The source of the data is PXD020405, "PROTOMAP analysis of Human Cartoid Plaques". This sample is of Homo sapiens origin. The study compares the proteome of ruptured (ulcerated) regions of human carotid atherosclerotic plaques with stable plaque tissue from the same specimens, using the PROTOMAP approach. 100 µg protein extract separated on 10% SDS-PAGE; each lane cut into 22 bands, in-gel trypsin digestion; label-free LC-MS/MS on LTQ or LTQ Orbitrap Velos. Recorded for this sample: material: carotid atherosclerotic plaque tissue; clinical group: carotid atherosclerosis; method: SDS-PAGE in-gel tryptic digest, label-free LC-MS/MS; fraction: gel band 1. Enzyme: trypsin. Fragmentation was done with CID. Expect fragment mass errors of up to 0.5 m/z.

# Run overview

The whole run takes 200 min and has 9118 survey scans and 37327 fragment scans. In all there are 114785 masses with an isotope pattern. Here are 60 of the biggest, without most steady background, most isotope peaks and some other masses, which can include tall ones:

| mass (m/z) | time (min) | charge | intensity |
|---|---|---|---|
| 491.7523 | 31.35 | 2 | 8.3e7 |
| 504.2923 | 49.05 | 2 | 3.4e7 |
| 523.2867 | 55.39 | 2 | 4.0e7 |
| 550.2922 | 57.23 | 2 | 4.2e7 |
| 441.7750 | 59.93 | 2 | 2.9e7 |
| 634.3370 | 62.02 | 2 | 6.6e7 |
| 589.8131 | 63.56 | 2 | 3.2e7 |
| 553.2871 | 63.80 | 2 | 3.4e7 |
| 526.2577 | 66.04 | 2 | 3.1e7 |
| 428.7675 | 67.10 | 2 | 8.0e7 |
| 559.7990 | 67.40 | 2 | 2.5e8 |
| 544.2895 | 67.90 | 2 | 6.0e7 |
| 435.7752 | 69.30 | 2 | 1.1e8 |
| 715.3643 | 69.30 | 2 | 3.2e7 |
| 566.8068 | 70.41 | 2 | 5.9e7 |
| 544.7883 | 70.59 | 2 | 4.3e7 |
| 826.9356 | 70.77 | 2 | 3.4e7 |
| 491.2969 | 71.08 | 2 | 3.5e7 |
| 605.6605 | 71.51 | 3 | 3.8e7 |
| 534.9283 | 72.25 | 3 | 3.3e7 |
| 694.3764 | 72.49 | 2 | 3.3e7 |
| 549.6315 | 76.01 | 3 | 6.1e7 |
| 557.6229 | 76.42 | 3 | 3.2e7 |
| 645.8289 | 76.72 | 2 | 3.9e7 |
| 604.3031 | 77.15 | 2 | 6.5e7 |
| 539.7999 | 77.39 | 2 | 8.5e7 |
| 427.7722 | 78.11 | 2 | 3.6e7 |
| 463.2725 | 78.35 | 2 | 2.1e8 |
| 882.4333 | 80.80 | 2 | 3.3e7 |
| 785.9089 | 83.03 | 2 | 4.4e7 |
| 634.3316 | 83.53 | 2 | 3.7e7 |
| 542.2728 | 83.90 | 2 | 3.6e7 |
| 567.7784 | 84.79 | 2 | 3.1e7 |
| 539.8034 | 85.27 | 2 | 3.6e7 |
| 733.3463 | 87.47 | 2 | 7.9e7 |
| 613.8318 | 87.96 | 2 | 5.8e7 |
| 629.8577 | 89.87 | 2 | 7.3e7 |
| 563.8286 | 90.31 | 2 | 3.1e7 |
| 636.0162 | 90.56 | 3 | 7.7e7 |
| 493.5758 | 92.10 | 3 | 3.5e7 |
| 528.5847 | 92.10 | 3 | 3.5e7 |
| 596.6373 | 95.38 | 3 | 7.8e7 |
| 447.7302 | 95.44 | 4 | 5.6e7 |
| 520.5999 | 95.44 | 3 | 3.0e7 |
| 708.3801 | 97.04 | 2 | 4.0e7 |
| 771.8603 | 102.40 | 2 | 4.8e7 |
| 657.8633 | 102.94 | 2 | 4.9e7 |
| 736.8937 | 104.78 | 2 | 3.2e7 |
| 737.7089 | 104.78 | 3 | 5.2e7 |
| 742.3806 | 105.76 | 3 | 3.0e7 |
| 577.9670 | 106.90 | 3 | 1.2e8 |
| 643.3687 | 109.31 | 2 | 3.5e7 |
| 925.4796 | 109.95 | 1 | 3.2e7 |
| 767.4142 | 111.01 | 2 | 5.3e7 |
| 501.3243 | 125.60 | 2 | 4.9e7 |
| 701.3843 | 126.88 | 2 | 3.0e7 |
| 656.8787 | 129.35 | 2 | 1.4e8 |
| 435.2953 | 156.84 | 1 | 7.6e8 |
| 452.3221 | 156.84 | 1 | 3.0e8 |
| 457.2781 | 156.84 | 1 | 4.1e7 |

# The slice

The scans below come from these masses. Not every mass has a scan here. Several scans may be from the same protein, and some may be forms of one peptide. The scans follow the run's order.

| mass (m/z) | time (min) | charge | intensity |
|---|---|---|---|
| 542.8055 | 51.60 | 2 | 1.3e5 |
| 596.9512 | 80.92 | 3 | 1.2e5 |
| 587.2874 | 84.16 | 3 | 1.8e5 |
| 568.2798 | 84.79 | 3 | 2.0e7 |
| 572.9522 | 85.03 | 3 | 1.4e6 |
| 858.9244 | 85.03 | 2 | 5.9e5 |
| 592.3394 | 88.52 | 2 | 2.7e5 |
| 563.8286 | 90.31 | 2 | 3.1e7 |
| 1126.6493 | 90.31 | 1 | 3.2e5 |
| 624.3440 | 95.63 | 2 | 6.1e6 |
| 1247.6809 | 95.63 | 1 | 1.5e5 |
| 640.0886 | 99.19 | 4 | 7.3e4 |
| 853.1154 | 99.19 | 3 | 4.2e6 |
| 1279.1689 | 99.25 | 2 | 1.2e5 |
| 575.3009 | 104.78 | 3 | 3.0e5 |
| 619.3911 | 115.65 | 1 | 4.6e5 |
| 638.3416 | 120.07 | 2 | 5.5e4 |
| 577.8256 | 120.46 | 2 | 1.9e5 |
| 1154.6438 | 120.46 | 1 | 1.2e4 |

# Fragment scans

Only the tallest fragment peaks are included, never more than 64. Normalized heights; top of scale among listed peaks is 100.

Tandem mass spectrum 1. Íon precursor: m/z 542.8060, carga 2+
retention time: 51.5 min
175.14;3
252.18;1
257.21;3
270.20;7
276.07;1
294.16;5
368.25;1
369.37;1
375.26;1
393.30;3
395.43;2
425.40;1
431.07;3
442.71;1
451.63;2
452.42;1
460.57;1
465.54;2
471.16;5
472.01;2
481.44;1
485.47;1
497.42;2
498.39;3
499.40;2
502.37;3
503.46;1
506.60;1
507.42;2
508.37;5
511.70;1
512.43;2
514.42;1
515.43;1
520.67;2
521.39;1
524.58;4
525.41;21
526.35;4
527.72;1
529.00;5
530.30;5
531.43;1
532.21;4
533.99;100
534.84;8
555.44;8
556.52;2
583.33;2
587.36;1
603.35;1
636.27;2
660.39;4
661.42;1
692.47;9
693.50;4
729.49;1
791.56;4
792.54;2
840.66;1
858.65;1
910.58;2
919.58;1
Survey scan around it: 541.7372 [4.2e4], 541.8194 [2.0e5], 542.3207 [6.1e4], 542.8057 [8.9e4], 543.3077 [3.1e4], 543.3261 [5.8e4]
Peptide: [Formyl]-HQVHGPLLR, 0.85 / something unlisted, 0.15
Source protein: Basement membrane-specific heparan sulfate proteoglycan core protein (HSPG2, P98160)
Fragment assignments: 533.99 is prec-18^2, 692.47 is y6, 555.44 is y5, 270.20 is y2-18, 530.30 is b4, 294.16 is b2, 693.50 is y6 iso1, 791.56 is y7, 393.30 is b3, 502.37 is a4, 498.39 is y4, 175.14 is y1, 556.52 is y5 iso1, 792.54 is y7 iso1, 531.43 is b4 iso1

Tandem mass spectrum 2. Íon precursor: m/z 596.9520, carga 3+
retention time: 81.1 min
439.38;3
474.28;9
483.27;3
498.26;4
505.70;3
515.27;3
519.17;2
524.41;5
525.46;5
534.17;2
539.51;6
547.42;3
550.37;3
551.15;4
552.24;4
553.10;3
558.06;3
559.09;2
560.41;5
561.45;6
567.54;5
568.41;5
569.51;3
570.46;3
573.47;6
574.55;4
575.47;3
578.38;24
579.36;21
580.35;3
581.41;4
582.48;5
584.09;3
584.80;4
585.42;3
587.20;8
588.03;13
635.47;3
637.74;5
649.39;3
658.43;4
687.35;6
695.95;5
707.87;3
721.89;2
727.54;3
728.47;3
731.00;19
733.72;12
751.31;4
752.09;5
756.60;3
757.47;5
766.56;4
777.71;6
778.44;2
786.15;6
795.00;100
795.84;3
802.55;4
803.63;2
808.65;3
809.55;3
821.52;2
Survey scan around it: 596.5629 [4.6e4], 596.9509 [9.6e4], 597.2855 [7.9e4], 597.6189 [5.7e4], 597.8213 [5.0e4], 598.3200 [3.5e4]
Peptide: SIGASVEFH[Carbamidomethyl]C[Carbamidomethyl]AVPSDR, 0.20 / SIGASVE[Carbamidomethyl]FHC[Carbamidomethyl]AVPSDR, 0.15 / something unlisted, 0.65
Source protein: Basement membrane-specific heparan sulfate proteoglycan core protein (HSPG2, P98160), if the peptide is right
Fragment assignments (best match): 795.00 is y14^2, 731.00 is y12^2, 474.28 is y4, 515.27 is b6

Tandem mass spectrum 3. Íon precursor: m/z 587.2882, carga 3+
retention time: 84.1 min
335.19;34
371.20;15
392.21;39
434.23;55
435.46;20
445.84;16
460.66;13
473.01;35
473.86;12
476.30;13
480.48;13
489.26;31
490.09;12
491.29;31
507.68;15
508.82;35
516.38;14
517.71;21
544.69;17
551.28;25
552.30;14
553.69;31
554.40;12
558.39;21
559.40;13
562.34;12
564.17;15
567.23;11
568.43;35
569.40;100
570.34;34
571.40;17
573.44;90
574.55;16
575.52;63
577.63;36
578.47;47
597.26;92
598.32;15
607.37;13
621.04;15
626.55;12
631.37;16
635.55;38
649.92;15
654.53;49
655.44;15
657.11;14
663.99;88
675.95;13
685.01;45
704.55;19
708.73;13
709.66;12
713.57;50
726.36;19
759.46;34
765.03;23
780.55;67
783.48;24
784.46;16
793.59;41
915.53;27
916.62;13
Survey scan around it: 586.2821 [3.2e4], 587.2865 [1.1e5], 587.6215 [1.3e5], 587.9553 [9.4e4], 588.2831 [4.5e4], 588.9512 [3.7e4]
Peptide: LH[Carbamidomethyl]LVSPADSGEYVC[Carbamidomethyl]R, 0.65 / something unlisted, 0.35
Source protein: Basement membrane-specific heparan sulfate proteoglycan core protein (HSPG2, P98160), if the peptide is right
Fragment assignments: 597.26 is y4, 663.99 is b12^2, 434.23 is y3, 713.57 is b13^2, 793.59 is b14^2, 577.63 is y10^2, 335.19 is y2, 489.26 is b9^2, 783.48 is y6, 517.71 is b10^2, 726.36 is y5, 704.55 is b6 or b13-18^2, 445.84 is b8^2, 621.04 is y11^2, 598.32 is y4 iso1, 607.37 is b5

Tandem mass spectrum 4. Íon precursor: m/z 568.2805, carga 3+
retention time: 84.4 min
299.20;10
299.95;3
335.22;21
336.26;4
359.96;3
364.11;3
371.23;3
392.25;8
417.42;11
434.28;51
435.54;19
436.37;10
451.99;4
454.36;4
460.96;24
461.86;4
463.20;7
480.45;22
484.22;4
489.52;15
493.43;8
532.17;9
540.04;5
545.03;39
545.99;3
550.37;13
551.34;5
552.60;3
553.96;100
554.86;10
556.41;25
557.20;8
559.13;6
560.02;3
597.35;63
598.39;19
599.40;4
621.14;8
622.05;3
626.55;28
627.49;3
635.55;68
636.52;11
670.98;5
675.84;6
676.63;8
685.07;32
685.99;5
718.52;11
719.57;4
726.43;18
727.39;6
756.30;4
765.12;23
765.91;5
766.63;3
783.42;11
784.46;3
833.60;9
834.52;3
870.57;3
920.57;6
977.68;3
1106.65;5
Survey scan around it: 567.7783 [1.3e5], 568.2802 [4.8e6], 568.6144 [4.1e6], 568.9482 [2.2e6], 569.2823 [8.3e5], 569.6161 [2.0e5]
Peptide: LHLVSPADSGEYVC[Carbamidomethyl]R, 0.99
Source protein: Basement membrane-specific heparan sulfate proteoglycan core protein (HSPG2, P98160)
Fragment assignments: 553.96 is b11^2, 635.55 is b12^2, 597.35 is y4, 434.28 is y3, 545.03 is b11-18^2, 685.07 is b13^2, 626.55 is b12-18^2, 460.96 is b9^2, 765.12 is b14^2, 480.45 is b10-18^2, 335.22 is y2, 598.39 is y4 iso1, 726.43 is y5, 489.52 is b10^2, 550.37 is b5, 718.52 is b7, 783.42 is y6, 417.42 is b8^2, 299.20 is y4^2, 833.60 is b8, 621.14 is y11^2, 392.25 is y6^2, 493.43 is y8^2, 920.57 is b9, 727.39 is y5 iso1, 1106.65 is b11, 551.34 is b5 iso1, 719.57 is b7 iso1, 784.46 is y6 iso1, 834.52 is b8 iso1, 359.96 is b7^2, 870.57 is y7, 977.68 is b10

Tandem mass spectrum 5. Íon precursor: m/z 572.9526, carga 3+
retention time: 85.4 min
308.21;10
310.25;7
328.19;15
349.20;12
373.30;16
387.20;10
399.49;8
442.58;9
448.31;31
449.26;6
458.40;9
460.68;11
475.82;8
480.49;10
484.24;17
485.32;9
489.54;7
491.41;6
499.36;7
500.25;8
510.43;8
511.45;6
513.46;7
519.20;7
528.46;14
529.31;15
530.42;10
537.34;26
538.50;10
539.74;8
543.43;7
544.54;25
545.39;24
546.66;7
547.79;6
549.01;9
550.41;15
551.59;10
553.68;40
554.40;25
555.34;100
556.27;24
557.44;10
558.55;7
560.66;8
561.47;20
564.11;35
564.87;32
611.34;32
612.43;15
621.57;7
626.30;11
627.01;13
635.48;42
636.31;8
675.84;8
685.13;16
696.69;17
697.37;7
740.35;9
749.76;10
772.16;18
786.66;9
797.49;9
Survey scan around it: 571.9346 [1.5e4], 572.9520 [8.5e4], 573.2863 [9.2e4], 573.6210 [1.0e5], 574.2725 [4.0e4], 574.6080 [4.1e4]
Against scan 4, this peptide measures about 14.02 Da heavier. Recurring here: that scan's b5, b10^2, b11^2, b12^2 and b13^2. Shifted by that mass, divided by the ion's charge: scan 4's b14^2 to 772.16, y2 to 349.20, y3 to 448.31, y4 to 611.34, y5 to 740.35.
Peptide: LHLVSPADSGEYVC[Propionamide]R, 0.90
Source protein: Basement membrane-specific heparan sulfate proteoglycan core protein (HSPG2, P98160)
Fragment assignments: 635.48 is b12^2, 553.68 is b11^2, 611.34 is y4, 448.31 is y3, 772.16 is b14^2, 685.13 is b13^2, 612.43 is y4 iso1, 550.41 is b5, 349.20 is y2, 797.49 is y6, 740.35 is y5, 500.25 is y8^2, 489.54 is b10^2, 449.26 is y3 iso1

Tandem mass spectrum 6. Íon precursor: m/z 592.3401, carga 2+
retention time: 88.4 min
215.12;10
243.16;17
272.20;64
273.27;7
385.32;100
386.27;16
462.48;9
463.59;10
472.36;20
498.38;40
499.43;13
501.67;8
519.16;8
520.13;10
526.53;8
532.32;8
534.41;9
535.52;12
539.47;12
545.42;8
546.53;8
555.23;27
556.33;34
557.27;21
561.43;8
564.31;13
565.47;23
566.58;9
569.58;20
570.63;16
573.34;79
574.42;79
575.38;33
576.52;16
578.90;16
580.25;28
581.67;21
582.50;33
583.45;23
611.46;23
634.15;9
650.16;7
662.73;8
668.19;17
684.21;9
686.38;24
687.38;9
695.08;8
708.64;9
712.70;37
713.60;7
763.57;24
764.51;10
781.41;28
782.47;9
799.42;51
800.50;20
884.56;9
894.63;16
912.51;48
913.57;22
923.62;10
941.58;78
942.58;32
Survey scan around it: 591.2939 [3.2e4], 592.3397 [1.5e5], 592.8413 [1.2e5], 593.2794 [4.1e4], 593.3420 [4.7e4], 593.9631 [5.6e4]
Peptide: LEGD[Carbamidomethyl]TLIIPR, 0.90
Source protein: Basement membrane-specific heparan sulfate proteoglycan core protein (HSPG2, P98160)
Fragment assignments: 385.32 is y3, 573.34 is b5, 941.58 is y8, 272.20 is y2 or a3, 799.42 is b7, 912.51 is b8, 498.38 is y4, 712.70 is y6, 942.58 is y8 iso1, 781.41 is b7-18, 555.23 is b5-18, 686.38 is b6, 611.46 is y5, 913.57 is b8 iso1, 472.36 is b4, 800.50 is b7 iso1, 243.16 is b2, 894.63 is b8-18, 386.27 is y3 iso1, 499.43 is y4 iso1, 215.12 is a2, 782.47 is b7-18 iso1, 687.38 is b6 iso1, 884.56 is y7, 713.60 is y6 iso1

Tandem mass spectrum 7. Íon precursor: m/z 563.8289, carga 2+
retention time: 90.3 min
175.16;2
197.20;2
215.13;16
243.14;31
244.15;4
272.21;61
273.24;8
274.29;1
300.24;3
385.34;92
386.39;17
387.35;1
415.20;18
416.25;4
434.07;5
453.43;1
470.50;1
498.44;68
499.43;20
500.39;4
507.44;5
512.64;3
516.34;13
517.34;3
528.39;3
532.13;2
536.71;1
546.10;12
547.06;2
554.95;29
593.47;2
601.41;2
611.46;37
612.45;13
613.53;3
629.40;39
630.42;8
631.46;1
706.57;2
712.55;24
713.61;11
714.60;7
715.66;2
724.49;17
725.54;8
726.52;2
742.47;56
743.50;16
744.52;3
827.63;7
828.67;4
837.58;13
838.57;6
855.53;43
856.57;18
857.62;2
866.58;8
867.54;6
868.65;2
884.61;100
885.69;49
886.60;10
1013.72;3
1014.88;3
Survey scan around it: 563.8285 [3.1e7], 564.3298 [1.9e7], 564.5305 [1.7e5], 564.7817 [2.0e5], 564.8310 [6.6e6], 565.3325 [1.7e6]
Relative to scan 6, this peptide measures about 57.02 Da lighter. Shared peaks include scan 6's b2, y3, y4, y5 and y6. Shifted by that mass: that scan's b4 to 415.20, b5 to 516.34, b6 to 629.40, b7 to 742.47, b8 to 855.53.
Peptide: LEGDTLIIPR, 0.99
Source protein: Basement membrane-specific heparan sulfate proteoglycan core protein (HSPG2, P98160)
Fragment assignments: 884.61 is y8, 385.34 is y3, 498.44 is y4, 272.21 is y2 or a3, 742.47 is b7, 885.69 is y8 iso1, 855.53 is b8, 629.40 is b6, 611.46 is y5, 243.14 is b2, 554.95 is prec-18^2, 712.55 is y6, 499.43 is y4 iso1, 856.57 is b8 iso1, 415.20 is b4, 724.49 is b7-18, 386.39 is y3 iso1, 743.50 is b7 iso1, 215.13 is a2, 516.34 is b5, 612.45 is y5 iso1, 837.58 is b8-18, 713.61 is y6 iso1, 630.42 is b6 iso1, 866.58 is y8-18, 725.54 is b7-18 iso1, 507.44 is y9^2, 416.25 is b4 iso1, 517.34 is b5 iso1, 300.24 is b3, 1013.72 is y9, 593.47 is y5-18, 175.16 is y1

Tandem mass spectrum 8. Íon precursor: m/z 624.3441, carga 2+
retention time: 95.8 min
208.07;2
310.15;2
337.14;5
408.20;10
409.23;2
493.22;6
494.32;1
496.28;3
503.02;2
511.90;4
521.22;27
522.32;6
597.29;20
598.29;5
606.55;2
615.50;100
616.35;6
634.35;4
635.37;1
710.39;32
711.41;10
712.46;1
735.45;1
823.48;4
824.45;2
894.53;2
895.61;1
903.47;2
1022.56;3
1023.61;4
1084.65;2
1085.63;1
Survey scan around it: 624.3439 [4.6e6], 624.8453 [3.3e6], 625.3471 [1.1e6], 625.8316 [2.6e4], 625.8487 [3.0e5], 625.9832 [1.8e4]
Peptide: QPQAIITWYK, 0.99
Source protein: Basement membrane-specific heparan sulfate proteoglycan core protein (HSPG2, P98160)
Fragment assignments: 615.50 is prec-18^2, 710.39 is y5, 521.22 is b5-17, 597.29 is y4, 711.41 is y5 iso1, 408.20 is b4-17, 522.32 is b5-17 iso1, 337.14 is b3-17, 598.29 is y4 iso1, 634.35 is b6-17, 823.48 is y6, 511.90 is y8^2, 1022.56 is y8, 496.28 is y3, 894.53 is y7, 824.45 is y6 iso1, 208.07 is b2-18, 409.23 is b4-17 iso1, 310.15 is y2, 735.45 is b7-17, 635.37 is b6-17 iso1, 895.61 is y7 iso1

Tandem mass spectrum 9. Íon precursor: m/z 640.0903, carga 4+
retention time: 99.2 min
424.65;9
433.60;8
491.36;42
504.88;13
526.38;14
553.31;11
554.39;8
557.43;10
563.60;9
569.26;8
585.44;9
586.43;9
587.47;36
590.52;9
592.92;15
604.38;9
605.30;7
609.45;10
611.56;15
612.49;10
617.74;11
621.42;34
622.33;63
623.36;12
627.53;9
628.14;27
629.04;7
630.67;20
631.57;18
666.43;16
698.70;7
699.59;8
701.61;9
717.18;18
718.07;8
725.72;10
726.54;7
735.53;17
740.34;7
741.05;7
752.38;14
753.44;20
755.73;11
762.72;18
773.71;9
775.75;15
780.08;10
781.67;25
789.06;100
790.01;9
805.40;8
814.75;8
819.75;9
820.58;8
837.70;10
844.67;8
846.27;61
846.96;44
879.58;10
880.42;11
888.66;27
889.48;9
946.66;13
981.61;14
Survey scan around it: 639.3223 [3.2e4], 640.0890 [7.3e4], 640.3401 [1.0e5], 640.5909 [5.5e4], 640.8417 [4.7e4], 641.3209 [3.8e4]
Peptide: LRSPVISIDPPSSTVQQGQDASFK, 0.99
Source protein: Basement membrane-specific heparan sulfate proteoglycan core protein (HSPG2, P98160)
Fragment assignments: 789.06 is y15^2, 846.27 is y16^2, 491.36 is b9^2, 753.44 is b7, 666.43 is b6, 775.75 is b15^2, 752.38 is y7, 981.61 is b9, 946.66 is y18^2, 553.31 is b5, 880.42 is y8, 740.34 is y14^2

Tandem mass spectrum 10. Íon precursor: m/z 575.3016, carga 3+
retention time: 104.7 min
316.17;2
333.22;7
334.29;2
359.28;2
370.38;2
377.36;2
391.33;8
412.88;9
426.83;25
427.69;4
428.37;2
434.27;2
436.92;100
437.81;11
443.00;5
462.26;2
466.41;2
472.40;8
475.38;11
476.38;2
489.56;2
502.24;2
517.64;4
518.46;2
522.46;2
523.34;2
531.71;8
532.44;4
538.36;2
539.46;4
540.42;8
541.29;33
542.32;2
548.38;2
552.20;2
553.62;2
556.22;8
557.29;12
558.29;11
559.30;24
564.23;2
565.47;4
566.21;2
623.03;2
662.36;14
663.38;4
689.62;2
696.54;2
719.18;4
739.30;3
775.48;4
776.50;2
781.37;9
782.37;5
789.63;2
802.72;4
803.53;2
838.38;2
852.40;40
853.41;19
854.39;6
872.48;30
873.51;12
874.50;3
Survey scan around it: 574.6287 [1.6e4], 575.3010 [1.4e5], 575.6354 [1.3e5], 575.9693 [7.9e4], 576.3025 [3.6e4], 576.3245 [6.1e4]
Peptide: C[Propionamide]LIHDGAAPISLEWK, 0.70 / something unlisted, 0.30
Source protein: Basement membrane-specific heparan sulfate proteoglycan core protein (HSPG2, P98160), if the peptide is right
Fragment assignments: 436.92 is y7^2, 852.40 is b8, 872.48 is y7, 426.83 is b8^2, 853.41 is b8 iso1, 662.36 is y5, 873.51 is y7 iso1, 557.29 is y4-18, 475.38 is b9^2, 781.37 is b7, 531.71 is b10^2, 472.40 is y8^2, 391.33 is b7^2, 333.22 is y2, 782.37 is b7 iso1, 663.38 is y5 iso1, 696.54 is b13^2, 316.17 is y2-17

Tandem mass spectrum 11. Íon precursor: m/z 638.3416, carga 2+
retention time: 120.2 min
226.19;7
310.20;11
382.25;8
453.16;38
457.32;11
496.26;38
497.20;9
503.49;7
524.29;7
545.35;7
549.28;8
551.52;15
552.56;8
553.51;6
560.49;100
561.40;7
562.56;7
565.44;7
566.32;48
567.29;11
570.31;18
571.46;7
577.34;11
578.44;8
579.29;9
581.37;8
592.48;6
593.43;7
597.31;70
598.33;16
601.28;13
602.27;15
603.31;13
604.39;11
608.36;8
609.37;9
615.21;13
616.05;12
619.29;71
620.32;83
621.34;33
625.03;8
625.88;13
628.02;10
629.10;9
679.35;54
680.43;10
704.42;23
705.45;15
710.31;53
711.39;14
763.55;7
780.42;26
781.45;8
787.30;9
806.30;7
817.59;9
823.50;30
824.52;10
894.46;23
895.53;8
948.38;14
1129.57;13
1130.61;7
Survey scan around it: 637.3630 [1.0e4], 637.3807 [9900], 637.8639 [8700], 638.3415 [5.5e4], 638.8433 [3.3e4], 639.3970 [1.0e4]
Relative to scan 8, this peptide measures about 27.99 Da heavier. Shared peaks include scan 8's y2, y3, y4, y5, y6 and y7.
Peptide: [Formyl]-QPQAIITWYK, 0.90
Source protein: Basement membrane-specific heparan sulfate proteoglycan core protein (HSPG2, P98160)
Fragment assignments: 560.49 is y9^2, 597.31 is y4, 679.35 is b6, 710.31 is y5, 566.32 is b5, 453.16 is b4, 496.26 is y3, 823.50 is y6, 780.42 is b7, 894.46 is y7, 598.33 is y4 iso1, 711.39 is y5 iso1, 1129.57 is b9, 567.29 is b5 iso1, 310.20 is y2, 824.52 is y6 iso1, 680.43 is b6 iso1, 579.29 is y4-18, 497.20 is y3 iso1, 549.28 is b5-17, 895.53 is y7 iso1, 382.25 is b3, 781.45 is b7 iso1, 1130.61 is b9 iso1, 226.19 is a2

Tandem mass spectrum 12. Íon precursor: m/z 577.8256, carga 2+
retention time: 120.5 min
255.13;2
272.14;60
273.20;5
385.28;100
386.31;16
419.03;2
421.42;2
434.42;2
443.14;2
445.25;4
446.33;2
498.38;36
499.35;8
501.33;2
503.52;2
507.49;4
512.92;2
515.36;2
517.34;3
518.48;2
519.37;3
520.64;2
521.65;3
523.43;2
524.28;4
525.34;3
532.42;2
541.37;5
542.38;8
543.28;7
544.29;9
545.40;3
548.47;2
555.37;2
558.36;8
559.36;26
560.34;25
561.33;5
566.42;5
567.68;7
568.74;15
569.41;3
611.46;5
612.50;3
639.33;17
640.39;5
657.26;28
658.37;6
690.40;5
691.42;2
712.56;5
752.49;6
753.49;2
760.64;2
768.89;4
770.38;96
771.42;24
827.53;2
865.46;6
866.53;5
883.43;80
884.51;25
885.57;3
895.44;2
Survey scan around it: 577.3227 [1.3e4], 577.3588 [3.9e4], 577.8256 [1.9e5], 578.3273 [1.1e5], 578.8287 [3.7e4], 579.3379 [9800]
Relative to scan 7, the neutral mass is about 27.99 Da heavier. The peaks in common include that scan's y3, y4, y5, y6 and y8. Moved by the same mass: scan 7's b4 to 443.14, b5 to 544.29, b6 to 657.26, b7 to 770.38, b8 to 883.43.
Peptide: [Formyl]-LEGDTLIIPR, 0.90
Source protein: Basement membrane-specific heparan sulfate proteoglycan core protein (HSPG2, P98160)
Fragment assignments: 385.28 is y3, 770.38 is b7, 883.43 is b8, 272.14 is y2, 498.38 is y4, 657.26 is b6, 884.51 is y8, 771.42 is b7 iso1, 639.33 is b6-18, 386.31 is y3 iso1, 568.74 is prec-18^2, 544.29 is b5, 499.35 is y4 iso1, 865.46 is b8-18, 658.37 is b6 iso1, 611.46 is y5, 640.39 is b6-18 iso1, 712.56 is y6, 885.57 is y8 iso1, 545.40 is b5 iso1, 612.50 is y5 iso1, 443.14 is b4

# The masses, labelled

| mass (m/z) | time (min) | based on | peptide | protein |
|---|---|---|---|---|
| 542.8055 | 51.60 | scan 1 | [Formyl]-HQVHGPLLR | HSPG2 |
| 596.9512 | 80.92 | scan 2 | SIGASVEFH[Carbamidomethyl]C[Carbamidomethyl]AVPSDR (only a guess) | HSPG2, if the peptide is right |
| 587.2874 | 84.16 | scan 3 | LH[Carbamidomethyl]LVSPADSGEYVC[Carbamidomethyl]R (uncertain) | HSPG2, if the peptide is right |
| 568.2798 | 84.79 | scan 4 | LHLVSPADSGEYVC[Carbamidomethyl]R | HSPG2 |
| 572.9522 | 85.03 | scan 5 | LHLVSPADSGEYVC[Propionamide]R | HSPG2 |
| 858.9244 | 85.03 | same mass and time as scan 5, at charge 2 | LHLVSPADSGEYVC[Propionamide]R | HSPG2 |
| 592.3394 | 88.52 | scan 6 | LEGD[Carbamidomethyl]TLIIPR | HSPG2 |
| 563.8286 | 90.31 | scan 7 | LEGDTLIIPR | HSPG2 |
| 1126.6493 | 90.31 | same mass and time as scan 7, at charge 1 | LEGDTLIIPR | HSPG2 |
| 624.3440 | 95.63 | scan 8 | QPQAIITWYK | HSPG2 |
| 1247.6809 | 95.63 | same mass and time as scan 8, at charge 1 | QPQAIITWYK | HSPG2 |
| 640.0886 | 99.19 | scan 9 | LRSPVISIDPPSSTVQQGQDASFK | HSPG2 |
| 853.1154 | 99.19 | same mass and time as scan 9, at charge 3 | LRSPVISIDPPSSTVQQGQDASFK | HSPG2 |
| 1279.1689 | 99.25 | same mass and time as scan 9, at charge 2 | LRSPVISIDPPSSTVQQGQDASFK | HSPG2 |
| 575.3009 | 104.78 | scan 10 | C[Propionamide]LIHDGAAPISLEWK (uncertain) | HSPG2, if the peptide is right |
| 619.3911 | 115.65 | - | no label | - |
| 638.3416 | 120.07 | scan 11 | [Formyl]-QPQAIITWYK | HSPG2 |
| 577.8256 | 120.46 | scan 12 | [Formyl]-LEGDTLIIPR | HSPG2 |
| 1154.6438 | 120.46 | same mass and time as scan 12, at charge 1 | [Formyl]-LEGDTLIIPR | HSPG2 |

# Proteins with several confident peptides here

- Scans 1, 4, 5, 6, 7, 8, 9, 11 and 12: 5 peptides of Basement membrane-specific heparan sulfate proteoglycan core protein (HSPG2, P98160). These scans cover residues 2656-2665, 2871-2879, 2978-2992, 3019-3042 and 3258-3267 of its 4391 residues. Scans 2, 3 and 10 may belong here too.